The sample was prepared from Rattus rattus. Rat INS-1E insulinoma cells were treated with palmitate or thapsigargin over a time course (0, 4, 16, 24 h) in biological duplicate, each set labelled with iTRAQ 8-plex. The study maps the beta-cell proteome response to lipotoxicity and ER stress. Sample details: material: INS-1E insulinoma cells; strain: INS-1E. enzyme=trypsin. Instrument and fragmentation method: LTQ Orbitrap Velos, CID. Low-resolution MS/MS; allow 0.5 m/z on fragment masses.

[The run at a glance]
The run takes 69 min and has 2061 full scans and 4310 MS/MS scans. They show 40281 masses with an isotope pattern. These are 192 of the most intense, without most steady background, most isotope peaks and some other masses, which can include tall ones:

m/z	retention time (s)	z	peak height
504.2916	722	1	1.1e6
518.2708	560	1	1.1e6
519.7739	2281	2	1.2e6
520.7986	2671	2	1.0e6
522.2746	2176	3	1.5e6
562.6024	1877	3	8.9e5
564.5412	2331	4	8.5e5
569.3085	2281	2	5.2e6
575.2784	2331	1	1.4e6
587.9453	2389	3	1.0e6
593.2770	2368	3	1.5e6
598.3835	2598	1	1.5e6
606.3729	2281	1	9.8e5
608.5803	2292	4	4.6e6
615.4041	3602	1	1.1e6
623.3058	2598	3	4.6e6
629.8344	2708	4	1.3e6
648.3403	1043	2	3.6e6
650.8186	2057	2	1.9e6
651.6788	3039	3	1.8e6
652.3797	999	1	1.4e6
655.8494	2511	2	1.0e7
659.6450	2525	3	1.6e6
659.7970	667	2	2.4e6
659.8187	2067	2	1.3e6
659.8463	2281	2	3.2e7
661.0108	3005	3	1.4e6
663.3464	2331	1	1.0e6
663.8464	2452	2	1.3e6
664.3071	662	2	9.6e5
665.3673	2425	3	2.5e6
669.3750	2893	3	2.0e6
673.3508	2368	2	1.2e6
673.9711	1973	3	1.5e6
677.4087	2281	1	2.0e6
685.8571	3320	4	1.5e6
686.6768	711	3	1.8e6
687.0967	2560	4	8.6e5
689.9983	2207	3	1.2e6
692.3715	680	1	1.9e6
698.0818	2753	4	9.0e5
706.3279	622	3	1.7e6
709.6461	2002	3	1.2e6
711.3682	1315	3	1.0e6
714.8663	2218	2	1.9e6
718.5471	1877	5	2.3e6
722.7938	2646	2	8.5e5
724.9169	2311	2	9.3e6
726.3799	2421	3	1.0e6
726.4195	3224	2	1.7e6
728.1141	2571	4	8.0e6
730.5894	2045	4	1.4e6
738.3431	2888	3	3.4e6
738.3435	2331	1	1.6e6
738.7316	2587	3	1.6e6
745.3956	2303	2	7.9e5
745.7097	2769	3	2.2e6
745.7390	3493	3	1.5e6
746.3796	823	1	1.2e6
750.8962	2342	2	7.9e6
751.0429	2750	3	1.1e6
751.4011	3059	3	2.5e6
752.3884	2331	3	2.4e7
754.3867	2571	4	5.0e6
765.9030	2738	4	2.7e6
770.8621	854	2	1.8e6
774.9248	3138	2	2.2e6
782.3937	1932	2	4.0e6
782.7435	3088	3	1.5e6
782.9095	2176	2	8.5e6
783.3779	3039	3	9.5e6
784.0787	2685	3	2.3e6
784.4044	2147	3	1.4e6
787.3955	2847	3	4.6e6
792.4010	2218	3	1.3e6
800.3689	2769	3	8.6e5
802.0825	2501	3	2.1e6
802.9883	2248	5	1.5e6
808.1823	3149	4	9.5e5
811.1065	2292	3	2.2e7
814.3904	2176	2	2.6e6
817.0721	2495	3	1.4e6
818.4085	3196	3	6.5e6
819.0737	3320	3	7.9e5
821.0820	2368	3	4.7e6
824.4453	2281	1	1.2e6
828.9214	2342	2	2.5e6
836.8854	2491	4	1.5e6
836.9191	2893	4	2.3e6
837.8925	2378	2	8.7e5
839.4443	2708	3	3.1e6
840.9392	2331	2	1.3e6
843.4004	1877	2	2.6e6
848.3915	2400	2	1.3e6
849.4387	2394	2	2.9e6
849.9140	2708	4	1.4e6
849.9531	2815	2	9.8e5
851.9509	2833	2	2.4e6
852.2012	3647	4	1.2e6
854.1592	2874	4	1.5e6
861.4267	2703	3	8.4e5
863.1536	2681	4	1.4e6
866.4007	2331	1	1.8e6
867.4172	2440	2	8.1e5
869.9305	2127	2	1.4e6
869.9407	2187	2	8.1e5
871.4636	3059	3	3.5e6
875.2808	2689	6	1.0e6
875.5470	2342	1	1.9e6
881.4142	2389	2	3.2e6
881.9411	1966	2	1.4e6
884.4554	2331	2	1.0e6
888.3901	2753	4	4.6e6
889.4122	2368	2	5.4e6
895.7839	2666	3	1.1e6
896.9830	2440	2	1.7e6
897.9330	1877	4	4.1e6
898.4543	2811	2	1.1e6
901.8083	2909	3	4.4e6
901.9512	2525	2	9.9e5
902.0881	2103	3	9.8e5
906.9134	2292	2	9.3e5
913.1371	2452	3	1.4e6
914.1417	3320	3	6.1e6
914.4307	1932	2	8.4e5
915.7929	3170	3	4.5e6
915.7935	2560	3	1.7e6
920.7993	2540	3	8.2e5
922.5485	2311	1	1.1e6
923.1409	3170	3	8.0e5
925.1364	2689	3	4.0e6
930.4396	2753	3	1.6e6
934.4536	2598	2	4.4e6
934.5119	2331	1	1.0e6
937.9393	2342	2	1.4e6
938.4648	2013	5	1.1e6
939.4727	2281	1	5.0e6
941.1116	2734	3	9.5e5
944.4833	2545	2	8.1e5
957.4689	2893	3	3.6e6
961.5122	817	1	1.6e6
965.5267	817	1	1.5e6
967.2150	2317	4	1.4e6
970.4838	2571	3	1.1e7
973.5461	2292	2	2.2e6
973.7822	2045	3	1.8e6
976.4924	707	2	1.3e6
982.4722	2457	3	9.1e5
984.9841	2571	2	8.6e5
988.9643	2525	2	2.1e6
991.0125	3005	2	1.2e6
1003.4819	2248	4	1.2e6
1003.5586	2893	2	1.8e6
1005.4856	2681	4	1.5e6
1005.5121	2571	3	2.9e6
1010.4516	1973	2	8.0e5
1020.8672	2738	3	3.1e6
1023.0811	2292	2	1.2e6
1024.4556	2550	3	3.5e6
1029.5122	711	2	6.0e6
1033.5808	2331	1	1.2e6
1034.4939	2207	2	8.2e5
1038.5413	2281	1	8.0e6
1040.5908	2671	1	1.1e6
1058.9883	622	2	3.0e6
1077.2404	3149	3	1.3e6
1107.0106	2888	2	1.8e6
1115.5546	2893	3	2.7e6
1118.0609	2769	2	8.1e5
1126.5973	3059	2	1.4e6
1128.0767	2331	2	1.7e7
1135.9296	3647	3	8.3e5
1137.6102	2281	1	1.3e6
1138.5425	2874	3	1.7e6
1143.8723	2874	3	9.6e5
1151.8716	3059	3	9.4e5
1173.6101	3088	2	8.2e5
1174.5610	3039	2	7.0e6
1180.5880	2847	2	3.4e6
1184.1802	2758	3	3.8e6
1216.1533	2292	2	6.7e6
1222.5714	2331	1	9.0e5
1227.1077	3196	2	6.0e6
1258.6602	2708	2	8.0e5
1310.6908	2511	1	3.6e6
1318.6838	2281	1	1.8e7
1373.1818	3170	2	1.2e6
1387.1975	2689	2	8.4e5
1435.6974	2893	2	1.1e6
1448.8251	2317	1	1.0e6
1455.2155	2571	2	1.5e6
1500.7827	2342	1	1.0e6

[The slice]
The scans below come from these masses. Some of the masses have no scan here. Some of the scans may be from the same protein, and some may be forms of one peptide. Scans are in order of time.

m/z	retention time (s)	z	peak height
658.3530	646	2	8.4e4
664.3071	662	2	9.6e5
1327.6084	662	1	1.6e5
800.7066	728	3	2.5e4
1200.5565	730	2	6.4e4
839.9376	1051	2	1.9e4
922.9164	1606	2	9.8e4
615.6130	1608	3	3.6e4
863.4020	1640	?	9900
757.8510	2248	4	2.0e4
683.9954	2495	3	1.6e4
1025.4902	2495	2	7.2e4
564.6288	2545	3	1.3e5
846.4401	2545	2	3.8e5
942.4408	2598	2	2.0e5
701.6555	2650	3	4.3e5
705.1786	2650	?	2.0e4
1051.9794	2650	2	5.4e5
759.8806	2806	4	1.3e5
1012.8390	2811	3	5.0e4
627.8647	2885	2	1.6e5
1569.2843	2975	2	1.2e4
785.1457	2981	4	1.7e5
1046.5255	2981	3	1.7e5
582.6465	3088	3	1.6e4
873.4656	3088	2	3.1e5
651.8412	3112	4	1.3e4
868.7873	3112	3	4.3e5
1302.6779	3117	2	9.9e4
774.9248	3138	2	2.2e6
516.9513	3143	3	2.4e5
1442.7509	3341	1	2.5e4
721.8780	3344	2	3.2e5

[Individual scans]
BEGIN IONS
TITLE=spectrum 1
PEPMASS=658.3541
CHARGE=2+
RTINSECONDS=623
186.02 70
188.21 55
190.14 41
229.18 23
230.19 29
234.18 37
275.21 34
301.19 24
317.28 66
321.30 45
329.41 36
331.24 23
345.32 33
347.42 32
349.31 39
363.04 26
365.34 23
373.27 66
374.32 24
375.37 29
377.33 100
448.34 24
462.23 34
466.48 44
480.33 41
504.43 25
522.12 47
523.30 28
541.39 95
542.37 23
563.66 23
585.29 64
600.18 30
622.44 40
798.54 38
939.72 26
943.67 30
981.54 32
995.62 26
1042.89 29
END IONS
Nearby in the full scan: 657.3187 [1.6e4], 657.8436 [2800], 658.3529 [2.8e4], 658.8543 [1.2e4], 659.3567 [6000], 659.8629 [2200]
ID: no peptide assigned

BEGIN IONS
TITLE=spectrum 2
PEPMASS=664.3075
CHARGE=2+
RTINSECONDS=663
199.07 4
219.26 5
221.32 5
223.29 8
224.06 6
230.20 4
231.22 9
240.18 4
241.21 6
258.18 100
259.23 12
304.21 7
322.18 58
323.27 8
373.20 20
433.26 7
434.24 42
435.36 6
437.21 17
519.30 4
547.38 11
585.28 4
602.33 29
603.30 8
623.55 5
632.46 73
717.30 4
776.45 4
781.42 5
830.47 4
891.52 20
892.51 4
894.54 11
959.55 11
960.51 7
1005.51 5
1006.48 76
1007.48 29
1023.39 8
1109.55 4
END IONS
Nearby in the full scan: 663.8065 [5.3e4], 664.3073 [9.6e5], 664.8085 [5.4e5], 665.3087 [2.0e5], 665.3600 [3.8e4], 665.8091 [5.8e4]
ID: [+304.2054]-EIDNDDM[+15.9949]R
Chance of being right: 0.99
Alternative assignments: none in contention
Protein: Protein diaphanous homolog 1 (Diaph1, F1M775, Rattus norvegicus)
Peak assignments: {"322.18": "y2", "437.21": "y3", "781.42": "y6", "894.54": "y7", "434.24": "b1", "547.38": "b2", "776.45": "b4", "891.52": "b5", "1006.48": "b6", "304.21": "y2-H2O", "519.30": "a2", "435.36": "b1 iso1", "892.51": "b5 iso1", "1007.48": "b6 iso1"}

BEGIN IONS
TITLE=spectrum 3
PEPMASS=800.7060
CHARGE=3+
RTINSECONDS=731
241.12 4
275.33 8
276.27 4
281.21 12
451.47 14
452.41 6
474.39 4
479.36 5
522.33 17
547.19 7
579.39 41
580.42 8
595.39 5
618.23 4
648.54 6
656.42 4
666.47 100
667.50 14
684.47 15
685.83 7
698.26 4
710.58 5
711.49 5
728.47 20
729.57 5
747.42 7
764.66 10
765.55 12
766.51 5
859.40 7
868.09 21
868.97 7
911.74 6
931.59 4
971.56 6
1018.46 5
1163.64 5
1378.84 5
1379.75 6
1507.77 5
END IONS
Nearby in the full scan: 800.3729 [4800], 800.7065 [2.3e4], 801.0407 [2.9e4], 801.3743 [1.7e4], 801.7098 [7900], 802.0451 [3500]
ID: [+42.0106]-SESNSAEGSDRSEEQVSGAK[+304.2054]
Chance of being right: 0.99
Alternative assignments: none in contention
Protein: 2-hydroxyacyl-CoA lyase 1 (Hacl1, Q8CHM7, Rattus norvegicus)
Peak assignments: {"451.47": "y1", "522.33": "y2", "579.39": "y3", "666.47": "y4", "765.55": "y5", "698.26": "y10^2+", "685.83": "y17^3+", "547.19": "b5", "618.23": "b6", "747.42": "b7", "1378.84": "b13", "1507.77": "b14", "868.09": "b16^2+", "911.74": "b17^2+", "648.54": "y4-H2O", "241.12": "b2-H2O", "580.42": "y3 iso1", "667.50": "y4 iso1", "766.51": "y5 iso1"}

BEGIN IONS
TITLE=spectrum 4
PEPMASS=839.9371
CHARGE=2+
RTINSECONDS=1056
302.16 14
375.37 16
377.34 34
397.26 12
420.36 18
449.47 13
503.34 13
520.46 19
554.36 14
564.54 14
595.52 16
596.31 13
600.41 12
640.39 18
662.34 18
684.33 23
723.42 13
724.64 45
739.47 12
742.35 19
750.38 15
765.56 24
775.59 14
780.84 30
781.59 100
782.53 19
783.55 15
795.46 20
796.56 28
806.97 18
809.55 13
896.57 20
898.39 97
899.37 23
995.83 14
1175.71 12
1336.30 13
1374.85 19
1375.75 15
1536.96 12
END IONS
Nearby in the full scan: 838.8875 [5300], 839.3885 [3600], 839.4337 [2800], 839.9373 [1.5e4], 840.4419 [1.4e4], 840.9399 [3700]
ID: [+304.2054]-DYTVDGESGK[+304.2054]
Chance of being right: 0.99
Alternative assignments: none in contention
Protein: Signal recognition particle subunit SRP68 (Srp68, A0A8I6G2B2, Rattus norvegicus)
Peak assignments: {"595.52": "y3", "724.64": "y4", "781.59": "y5", "896.57": "y6", "995.83": "y7", "420.36": "b1", "684.33": "b3", "783.55": "b4", "898.39": "b5", "765.56": "b4-H2O", "782.53": "y5 iso1", "899.37": "b5 iso1"}

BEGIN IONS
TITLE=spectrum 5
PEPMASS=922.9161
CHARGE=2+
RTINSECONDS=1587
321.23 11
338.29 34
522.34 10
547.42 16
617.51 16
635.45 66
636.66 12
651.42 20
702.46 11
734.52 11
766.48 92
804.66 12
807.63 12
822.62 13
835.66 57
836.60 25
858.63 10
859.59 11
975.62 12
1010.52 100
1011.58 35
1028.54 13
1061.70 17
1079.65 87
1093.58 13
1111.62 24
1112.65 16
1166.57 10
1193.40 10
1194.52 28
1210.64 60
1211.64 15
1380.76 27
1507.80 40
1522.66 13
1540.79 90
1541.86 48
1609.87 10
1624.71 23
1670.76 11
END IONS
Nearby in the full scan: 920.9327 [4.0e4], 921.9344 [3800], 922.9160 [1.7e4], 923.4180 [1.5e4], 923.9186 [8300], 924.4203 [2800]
ID: [+304.2054]-C[+57.0215]GEDEDTVPAEYR
Chance of being right: 0.99
Alternative assignments: none in contention
Protein: Calpastatin (Cast, P27321, Rattus norvegicus)
Peak assignments: {"338.29": "y2", "635.45": "y5", "734.52": "y6", "835.66": "y7", "1079.65": "y9", "1194.52": "y10", "1380.76": "y12", "522.34": "b2", "651.42": "b3", "766.48": "b4", "1010.52": "b6", "1111.62": "b7", "1210.64": "b8", "1507.80": "b11", "1670.76": "b12", "321.23": "y2-NH3", "617.51": "y5-H2O", "1061.70": "y9-H2O", "1093.58": "b7-H2O", "836.60": "y7 iso1", "1011.58": "b6 iso1", "1112.65": "b7 iso1", "1211.64": "b8 iso1"}

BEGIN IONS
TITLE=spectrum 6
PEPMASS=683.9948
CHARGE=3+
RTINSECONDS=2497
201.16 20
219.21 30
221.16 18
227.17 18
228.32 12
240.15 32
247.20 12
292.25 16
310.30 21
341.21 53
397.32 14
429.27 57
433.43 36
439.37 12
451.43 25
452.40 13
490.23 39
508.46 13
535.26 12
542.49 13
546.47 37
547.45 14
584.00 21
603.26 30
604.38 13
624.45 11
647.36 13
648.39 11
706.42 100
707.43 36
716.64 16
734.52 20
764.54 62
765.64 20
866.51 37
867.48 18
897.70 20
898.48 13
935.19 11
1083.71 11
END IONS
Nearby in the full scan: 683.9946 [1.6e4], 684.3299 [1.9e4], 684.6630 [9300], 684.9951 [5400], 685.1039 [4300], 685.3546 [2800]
ID: [+304.2054]-QITSYGETC[+57.0215]PGLEQY
Chance of being right: 0.99
Alternative assignments: none in contention
Protein: T-complex protein 1 subunit theta (Cct8, D4ACB8, Rattus norvegicus)
Peak assignments: {"310.30": "y2", "439.37": "y3", "706.42": "y6", "866.51": "y7", "433.43": "b1", "546.47": "b2", "734.52": "b4", "897.70": "b5", "1083.71": "b7", "542.49": "b7^2+", "935.19": "b14^2+", "292.25": "y2-H2O", "535.26": "y4-NH3", "716.64": "b4-H2O", "584.00": "b8-H2O^2+", "547.45": "b2 iso1", "707.43": "y6 iso1", "867.48": "y7 iso1"}

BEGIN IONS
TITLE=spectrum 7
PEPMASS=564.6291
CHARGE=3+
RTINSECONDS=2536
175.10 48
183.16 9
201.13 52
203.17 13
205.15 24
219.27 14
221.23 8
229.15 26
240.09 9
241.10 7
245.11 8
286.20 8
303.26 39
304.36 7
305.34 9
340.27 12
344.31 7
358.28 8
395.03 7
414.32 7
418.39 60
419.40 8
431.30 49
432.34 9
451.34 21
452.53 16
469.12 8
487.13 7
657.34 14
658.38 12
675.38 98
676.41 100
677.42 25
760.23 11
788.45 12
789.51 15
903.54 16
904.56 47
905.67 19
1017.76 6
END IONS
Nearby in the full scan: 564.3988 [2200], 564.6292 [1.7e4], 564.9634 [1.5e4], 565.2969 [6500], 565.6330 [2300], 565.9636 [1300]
ID: [+304.2054]-LEELDLDEQQR
Chance of being right: 0.99
Alternative assignments: none in contention
Protein: Dual specificity mitogen-activated protein kinase kinase 2 (Map2k2, P36506, Rattus norvegicus)
Peak assignments: {"175.10": "y1", "303.26": "y2", "431.30": "y3", "675.38": "y5", "788.45": "y6", "395.03": "y6^2+", "903.54": "y7", "418.39": "b1", "676.41": "b3", "789.51": "b4", "904.56": "b5", "1017.76": "b6", "286.20": "y2-NH3", "414.32": "y3-NH3", "657.34": "y5-H2O", "419.40": "b1 iso1", "432.34": "y3 iso1", "677.42": "b3 iso1", "905.67": "b5 iso1"}

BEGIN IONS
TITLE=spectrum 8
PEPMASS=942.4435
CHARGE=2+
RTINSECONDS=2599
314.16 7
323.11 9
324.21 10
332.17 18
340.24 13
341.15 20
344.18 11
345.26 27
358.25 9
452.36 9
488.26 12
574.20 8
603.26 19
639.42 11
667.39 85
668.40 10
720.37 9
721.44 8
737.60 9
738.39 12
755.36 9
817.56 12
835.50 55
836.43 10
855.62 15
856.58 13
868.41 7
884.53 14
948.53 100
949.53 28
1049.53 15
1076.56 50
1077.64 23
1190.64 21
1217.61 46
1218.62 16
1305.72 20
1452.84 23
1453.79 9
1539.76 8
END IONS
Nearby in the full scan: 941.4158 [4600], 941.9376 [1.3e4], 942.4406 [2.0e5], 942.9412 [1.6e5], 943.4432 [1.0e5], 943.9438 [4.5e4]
ID: [+304.2054]-M[+15.9949]TNPAIQNDFSYY
Chance of being right: 0.99
Alternative assignments: none in contention
Protein: Fam49b protein (Cyrib, B2GUZ9, Rattus norvegicus)
Peak assignments: {"345.26": "y2", "1049.53": "y8", "1217.61": "y10", "452.36": "b1", "667.39": "b3", "835.50": "b5", "948.53": "b6", "1076.56": "b7", "1190.64": "b8", "1305.72": "b9", "1452.84": "b10", "1539.76": "b11", "817.56": "b5-H2O", "639.42": "a3", "668.40": "b3 iso1", "836.43": "b5 iso1", "949.53": "b6 iso1", "1077.64": "b7 iso1", "1218.62": "y10 iso1", "1453.79": "b10 iso1"}

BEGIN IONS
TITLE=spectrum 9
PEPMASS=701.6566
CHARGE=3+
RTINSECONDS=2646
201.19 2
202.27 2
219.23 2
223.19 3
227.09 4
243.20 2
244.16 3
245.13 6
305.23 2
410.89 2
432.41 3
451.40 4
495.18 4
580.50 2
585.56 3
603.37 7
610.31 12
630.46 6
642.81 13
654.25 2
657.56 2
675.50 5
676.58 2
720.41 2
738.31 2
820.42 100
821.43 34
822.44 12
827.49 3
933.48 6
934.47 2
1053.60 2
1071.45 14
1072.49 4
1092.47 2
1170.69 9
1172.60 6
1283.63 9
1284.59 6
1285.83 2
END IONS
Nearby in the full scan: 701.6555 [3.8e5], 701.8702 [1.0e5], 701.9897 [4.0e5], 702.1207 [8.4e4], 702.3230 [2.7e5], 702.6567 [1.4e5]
ID: [+304.2054]-M[+15.9949]M[+15.9949]DLEDVIPLDC[+57.0215]C[+57.0215]R
Chance of being right: 0.90
Alternative assignments: none in contention
Protein: Ubiquitin carboxyl-terminal hydrolase 47 (Usp47, A0A8I6A571, Rattus norvegicus)
Peak assignments: {"495.18": "y3", "610.31": "y4", "820.42": "y6", "933.48": "y7", "827.49": "b4", "1071.45": "b6", "1170.69": "b7", "1283.63": "b8", "642.81": "b8^2+", "821.43": "y6 iso1", "934.47": "y7 iso1", "1072.49": "b6 iso1", "1284.59": "b8 iso1"}

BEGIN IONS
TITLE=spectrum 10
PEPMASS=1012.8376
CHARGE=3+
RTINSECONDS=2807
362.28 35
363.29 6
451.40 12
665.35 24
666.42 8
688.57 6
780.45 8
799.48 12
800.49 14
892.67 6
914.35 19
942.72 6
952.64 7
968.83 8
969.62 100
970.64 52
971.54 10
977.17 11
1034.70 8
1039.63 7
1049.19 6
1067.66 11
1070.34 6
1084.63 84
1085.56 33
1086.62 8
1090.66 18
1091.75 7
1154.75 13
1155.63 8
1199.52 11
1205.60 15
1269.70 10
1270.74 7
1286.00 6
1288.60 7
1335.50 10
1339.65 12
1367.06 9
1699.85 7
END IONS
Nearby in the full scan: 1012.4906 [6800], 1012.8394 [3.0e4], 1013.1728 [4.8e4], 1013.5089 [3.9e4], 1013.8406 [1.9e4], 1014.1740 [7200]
ID: [+304.2054]-GSTDNLM[+15.9949]DDIERAVDDGVNTFK[+304.2054]
Chance of being right: 0.90
Alternative assignments: none in contention
Protein: T-complex protein 1 subunit theta (Cct8, D4ACB8, Rattus norvegicus)
Peak assignments: {"451.40": "y1", "969.62": "y6", "1084.63": "y7", "1199.52": "y8", "362.28": "b1", "665.35": "b4", "1039.63": "b7", "1154.75": "b8", "1269.70": "b9", "977.17": "b15^2+", "1034.70": "b16^2+", "952.64": "y6-NH3", "1067.66": "y7-NH3", "363.29": "b1 iso1", "666.42": "b4 iso1", "970.64": "y6 iso1", "1085.56": "y7 iso1", "1155.63": "b8 iso1", "1270.74": "b9 iso1"}

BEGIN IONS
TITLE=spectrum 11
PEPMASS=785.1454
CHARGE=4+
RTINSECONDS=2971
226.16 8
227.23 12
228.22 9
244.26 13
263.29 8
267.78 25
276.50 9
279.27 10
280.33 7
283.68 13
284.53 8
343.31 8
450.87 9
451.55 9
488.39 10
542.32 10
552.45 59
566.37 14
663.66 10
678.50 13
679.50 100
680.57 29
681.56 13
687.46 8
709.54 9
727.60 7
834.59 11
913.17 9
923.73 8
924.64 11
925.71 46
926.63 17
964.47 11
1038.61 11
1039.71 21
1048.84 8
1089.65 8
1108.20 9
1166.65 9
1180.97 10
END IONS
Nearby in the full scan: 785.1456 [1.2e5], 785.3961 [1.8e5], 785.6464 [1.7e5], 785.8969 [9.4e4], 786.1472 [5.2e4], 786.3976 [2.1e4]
ID: [+304.2054]-NM[+15.9949]IPFDQM[+15.9949]TIDDLNEVFPETK[+304.2054]
Chance of being right: 0.98
Alternative assignments: none in contention
Protein: ATP synthase peripheral stalk subunit d, mitochondrial (Atp5pd, P31399, Rattus norvegicus)
Peak assignments: {"226.16": "y1^2+", "552.45": "y2", "925.71": "y5", "913.17": "y13^2+", "1108.20": "y16^2+", "566.37": "b2", "679.50": "b3", "923.73": "b5", "1038.61": "b6", "1166.65": "b7", "1180.97": "b17^2+", "1048.84": "b15-H2O^2+", "680.57": "b3 iso1", "926.63": "y5 iso1"}

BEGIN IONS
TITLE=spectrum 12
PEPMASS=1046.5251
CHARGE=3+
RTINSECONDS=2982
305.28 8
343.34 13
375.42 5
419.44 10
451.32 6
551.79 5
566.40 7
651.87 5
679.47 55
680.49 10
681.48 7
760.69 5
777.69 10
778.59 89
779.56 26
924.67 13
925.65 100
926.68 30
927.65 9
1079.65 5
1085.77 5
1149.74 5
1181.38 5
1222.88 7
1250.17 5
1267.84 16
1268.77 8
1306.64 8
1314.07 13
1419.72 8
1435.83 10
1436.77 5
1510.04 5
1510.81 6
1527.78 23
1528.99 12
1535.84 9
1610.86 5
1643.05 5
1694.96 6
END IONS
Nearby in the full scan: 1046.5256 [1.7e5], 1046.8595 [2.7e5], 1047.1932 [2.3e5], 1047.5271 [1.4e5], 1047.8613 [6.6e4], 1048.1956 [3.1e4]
Same neutral mass as scan 11, in a different charge state and at about the same time. The peaks in common include that scan's b2, b3 and y5.
ID: [+304.2054]-NM[+15.9949]IPFDQM[+15.9949]TIDDLNEVFPETK[+304.2054]
Chance of being right: 0.99
Alternative assignments: none in contention
Protein: ATP synthase peripheral stalk subunit d, mitochondrial (Atp5pd, P31399, Rattus norvegicus)
Peak assignments: {"451.32": "y1", "778.59": "y4", "925.65": "y5", "1267.84": "y8", "1610.86": "y11", "419.44": "b1", "566.40": "b2", "679.47": "b3", "1527.78": "b10", "1643.05": "b11", "760.69": "y4-H2O", "1149.74": "b7-NH3", "1510.81": "b10-NH3", "680.49": "b3 iso1", "779.56": "y4 iso1", "926.68": "y5 iso1", "1268.77": "y8 iso1"}

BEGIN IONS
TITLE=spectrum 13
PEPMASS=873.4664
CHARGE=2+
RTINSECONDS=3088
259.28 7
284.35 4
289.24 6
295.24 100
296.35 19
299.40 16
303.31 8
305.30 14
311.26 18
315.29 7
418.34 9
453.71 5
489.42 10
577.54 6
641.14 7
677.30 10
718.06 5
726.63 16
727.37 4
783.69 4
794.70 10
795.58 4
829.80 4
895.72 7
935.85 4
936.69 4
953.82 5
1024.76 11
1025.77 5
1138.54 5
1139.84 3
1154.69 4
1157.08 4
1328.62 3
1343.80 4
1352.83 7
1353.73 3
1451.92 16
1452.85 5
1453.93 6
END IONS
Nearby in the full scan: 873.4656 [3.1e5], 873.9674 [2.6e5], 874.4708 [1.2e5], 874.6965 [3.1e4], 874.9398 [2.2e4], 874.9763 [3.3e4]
ID: [+304.2054]-LASAFTEEQAVLY
Chance of being right: 0.99
Alternative assignments: none in contention
Protein: Signal recognition particle subunit SRP68 (Srp68, A0A8I6G2B2, Rattus norvegicus)
Peak assignments: {"295.24": "y2", "1328.62": "y12", "418.34": "b1", "489.42": "b2", "794.70": "b5", "895.72": "b6", "1024.76": "b7", "1352.83": "b10", "1451.92": "b11", "795.58": "b5 iso1", "1025.77": "b7 iso1", "1353.73": "b10 iso1", "1452.85": "b11 iso1"}

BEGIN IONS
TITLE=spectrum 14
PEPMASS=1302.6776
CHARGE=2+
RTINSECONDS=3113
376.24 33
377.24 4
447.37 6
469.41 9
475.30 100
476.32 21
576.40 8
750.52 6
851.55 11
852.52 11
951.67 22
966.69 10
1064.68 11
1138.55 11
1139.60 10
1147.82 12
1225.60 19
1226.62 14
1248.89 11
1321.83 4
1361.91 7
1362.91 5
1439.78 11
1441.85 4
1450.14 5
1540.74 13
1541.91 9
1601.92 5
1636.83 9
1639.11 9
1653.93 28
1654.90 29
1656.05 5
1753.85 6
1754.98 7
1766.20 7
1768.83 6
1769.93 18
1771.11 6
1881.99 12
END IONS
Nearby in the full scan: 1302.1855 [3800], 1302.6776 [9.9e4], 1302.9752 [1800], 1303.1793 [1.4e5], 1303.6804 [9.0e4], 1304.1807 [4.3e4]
ID: [+304.2054]-AVTFIDLTTLSGDDTFSNVQR
Chance of being right: 0.99
Alternative assignments: none in contention
Protein: deoxyribose-phosphate aldolase (Dera, F1M1H0, Rattus norvegicus)
Peak assignments: {"750.52": "y6", "851.55": "y7", "966.69": "y8", "1138.55": "y10", "1225.60": "y11", "1439.78": "y13", "1540.74": "y14", "1653.93": "y15", "1768.83": "y16", "1881.99": "y17", "376.24": "b1", "475.30": "b2", "576.40": "b3", "951.67": "b6", "1064.68": "b7", "1639.11": "b13", "1753.85": "b14", "1636.83": "y15-NH3", "1147.82": "b8-H2O", "1248.89": "b9-H2O", "1361.91": "b10-H2O", "447.37": "a2", "377.24": "b1 iso1", "476.32": "b2 iso1", "1226.62": "y11 iso1", "1362.91": "b10-H2O iso1", "1541.91": "y14 iso1", "1654.90": "y15 iso1", "1754.98": "b14 iso1"}

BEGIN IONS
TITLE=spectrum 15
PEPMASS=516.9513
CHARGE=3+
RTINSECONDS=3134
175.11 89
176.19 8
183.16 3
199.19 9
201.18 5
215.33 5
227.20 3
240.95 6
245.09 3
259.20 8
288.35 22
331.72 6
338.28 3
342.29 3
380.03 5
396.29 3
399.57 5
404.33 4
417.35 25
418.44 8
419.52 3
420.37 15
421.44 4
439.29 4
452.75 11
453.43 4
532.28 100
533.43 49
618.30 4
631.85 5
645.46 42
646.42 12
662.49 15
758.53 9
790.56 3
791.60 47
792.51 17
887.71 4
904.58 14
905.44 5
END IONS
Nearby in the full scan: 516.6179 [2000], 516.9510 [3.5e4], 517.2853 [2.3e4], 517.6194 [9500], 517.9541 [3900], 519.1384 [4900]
ID: [+304.2054]-DIEEIIDELR
Chance of being right: 0.99
Alternative assignments: none in contention
Protein: NADH dehydrogenase [ubiquinone] flavoprotein 2, mitochondrial (Ndufv2, P19234, Rattus norvegicus)
Peak assignments: {"175.11": "y1", "288.35": "y2", "417.35": "y3", "532.28": "y4", "645.46": "y5", "758.53": "y6", "380.03": "y6^2+", "887.71": "y7", "420.37": "b1", "662.49": "b3", "791.60": "b4", "904.58": "b5", "452.75": "b5^2+", "418.44": "y3 iso1", "421.44": "b1 iso1", "646.42": "y5 iso1", "792.51": "b4 iso1", "905.44": "b5 iso1"}

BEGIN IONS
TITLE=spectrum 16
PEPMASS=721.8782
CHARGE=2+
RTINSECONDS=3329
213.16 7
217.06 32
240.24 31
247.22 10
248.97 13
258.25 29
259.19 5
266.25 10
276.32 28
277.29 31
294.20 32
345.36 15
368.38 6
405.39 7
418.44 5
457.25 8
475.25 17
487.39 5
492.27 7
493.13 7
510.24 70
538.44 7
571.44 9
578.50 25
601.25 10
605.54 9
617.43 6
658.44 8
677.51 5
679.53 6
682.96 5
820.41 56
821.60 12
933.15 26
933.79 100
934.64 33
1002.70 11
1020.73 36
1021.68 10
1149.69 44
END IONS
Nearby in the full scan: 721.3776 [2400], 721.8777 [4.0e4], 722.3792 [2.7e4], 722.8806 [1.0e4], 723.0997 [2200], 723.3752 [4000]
ID: [+304.2054]-LC[+57.0215]ELLSEQF
Chance of being right: 0.99
Alternative assignments: none in contention
Protein: AP-2 complex subunit alpha-2 (Ap2a2, P18484, Rattus norvegicus)
Peak assignments: {"294.20": "y2", "510.24": "y4", "418.44": "b1", "578.50": "b2", "820.41": "b4", "933.79": "b5", "1020.73": "b6", "1149.69": "b7", "276.32": "y2-H2O", "405.39": "y3-H2O", "492.27": "y4-H2O", "1002.70": "b6-H2O", "679.53": "a3", "821.60": "b4 iso1", "934.64": "b5 iso1", "1021.68": "b6 iso1"}

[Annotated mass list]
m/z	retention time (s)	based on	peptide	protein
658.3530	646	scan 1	unassigned	-
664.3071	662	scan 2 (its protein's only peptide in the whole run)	[+304.2054]-EIDNDDM[+15.9949]R	Diaph1 (rests on one peptide)
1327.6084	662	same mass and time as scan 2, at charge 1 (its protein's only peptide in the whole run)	[+304.2054]-EIDNDDM[+15.9949]R	Diaph1 (rests on one peptide)
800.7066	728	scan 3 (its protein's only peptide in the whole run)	[+42.0106]-SESNSAEGSDRSEEQVSGAK[+304.2054]	Hacl1 (rests on one peptide)
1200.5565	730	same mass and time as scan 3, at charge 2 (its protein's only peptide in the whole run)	[+42.0106]-SESNSAEGSDRSEEQVSGAK[+304.2054]	Hacl1 (rests on one peptide)
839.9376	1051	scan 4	[+304.2054]-DYTVDGESGK[+304.2054]	Srp68
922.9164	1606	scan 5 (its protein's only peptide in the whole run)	[+304.2054]-C[+57.0215]GEDEDTVPAEYR	Cast (rests on one peptide)
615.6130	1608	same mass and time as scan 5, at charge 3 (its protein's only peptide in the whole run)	[+304.2054]-C[+57.0215]GEDEDTVPAEYR	Cast (rests on one peptide)
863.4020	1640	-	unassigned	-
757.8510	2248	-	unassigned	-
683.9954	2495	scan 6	[+304.2054]-QITSYGETC[+57.0215]PGLEQY	Cct8
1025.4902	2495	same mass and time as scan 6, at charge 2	[+304.2054]-QITSYGETC[+57.0215]PGLEQY	Cct8
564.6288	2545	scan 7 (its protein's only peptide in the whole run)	[+304.2054]-LEELDLDEQQR	Map2k2 (rests on one peptide)
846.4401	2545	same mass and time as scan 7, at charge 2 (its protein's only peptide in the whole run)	[+304.2054]-LEELDLDEQQR	Map2k2 (rests on one peptide)
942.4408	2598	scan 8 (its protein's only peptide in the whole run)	[+304.2054]-M[+15.9949]TNPAIQNDFSYY	Cyrib (rests on one peptide)
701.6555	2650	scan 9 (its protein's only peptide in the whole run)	[+304.2054]-M[+15.9949]M[+15.9949]DLEDVIPLDC[+57.0215]C[+57.0215]R	Usp47 (rests on one peptide)
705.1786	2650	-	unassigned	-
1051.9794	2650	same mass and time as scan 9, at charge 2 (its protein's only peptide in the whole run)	[+304.2054]-M[+15.9949]M[+15.9949]DLEDVIPLDC[+57.0215]C[+57.0215]R	Usp47 (rests on one peptide)
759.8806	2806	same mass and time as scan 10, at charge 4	[+304.2054]-GSTDNLM[+15.9949]DDIERAVDDGVNTFK[+304.2054]	Cct8
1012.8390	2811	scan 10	[+304.2054]-GSTDNLM[+15.9949]DDIERAVDDGVNTFK[+304.2054]	Cct8
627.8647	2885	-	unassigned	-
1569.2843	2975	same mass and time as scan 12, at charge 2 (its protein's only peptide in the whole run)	[+304.2054]-NM[+15.9949]IPFDQM[+15.9949]TIDDLNEVFPETK[+304.2054]	Atp5pd (rests on one peptide)
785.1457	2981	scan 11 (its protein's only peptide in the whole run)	[+304.2054]-NM[+15.9949]IPFDQM[+15.9949]TIDDLNEVFPETK[+304.2054]	Atp5pd (rests on one peptide)
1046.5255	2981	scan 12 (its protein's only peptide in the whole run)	[+304.2054]-NM[+15.9949]IPFDQM[+15.9949]TIDDLNEVFPETK[+304.2054]	Atp5pd (rests on one peptide)
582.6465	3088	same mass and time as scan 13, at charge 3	[+304.2054]-LASAFTEEQAVLY	Srp68
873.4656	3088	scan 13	[+304.2054]-LASAFTEEQAVLY	Srp68
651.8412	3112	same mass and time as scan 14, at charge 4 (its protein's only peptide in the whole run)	[+304.2054]-AVTFIDLTTLSGDDTFSNVQR	Dera (rests on one peptide)
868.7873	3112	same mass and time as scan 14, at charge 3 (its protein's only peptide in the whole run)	[+304.2054]-AVTFIDLTTLSGDDTFSNVQR	Dera (rests on one peptide)
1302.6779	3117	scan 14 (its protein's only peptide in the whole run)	[+304.2054]-AVTFIDLTTLSGDDTFSNVQR	Dera (rests on one peptide)
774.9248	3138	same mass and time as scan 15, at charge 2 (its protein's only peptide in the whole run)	[+304.2054]-DIEEIIDELR	Ndufv2 (rests on one peptide)
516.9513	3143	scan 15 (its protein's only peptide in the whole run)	[+304.2054]-DIEEIIDELR	Ndufv2 (rests on one peptide)
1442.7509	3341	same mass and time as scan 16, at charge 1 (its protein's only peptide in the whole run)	[+304.2054]-LC[+57.0215]ELLSEQF	Ap2a2 (rests on one peptide)
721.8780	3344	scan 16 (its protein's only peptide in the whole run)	[+304.2054]-LC[+57.0215]ELLSEQF	Ap2a2 (rests on one peptide)

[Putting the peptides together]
- Scans 4 and 13: 2 peptides of Signal recognition particle subunit SRP68 (Srp68, A0A8I6G2B2, Rattus norvegicus). These scans cover residues 288-300 and 430-439 of its 693 residues.
- Scans 6 and 10: 2 peptides of T-complex protein 1 subunit theta (Cct8, D4ACB8, Rattus norvegicus). These scans cover residues 379-400 and 422-436 of its 548 residues.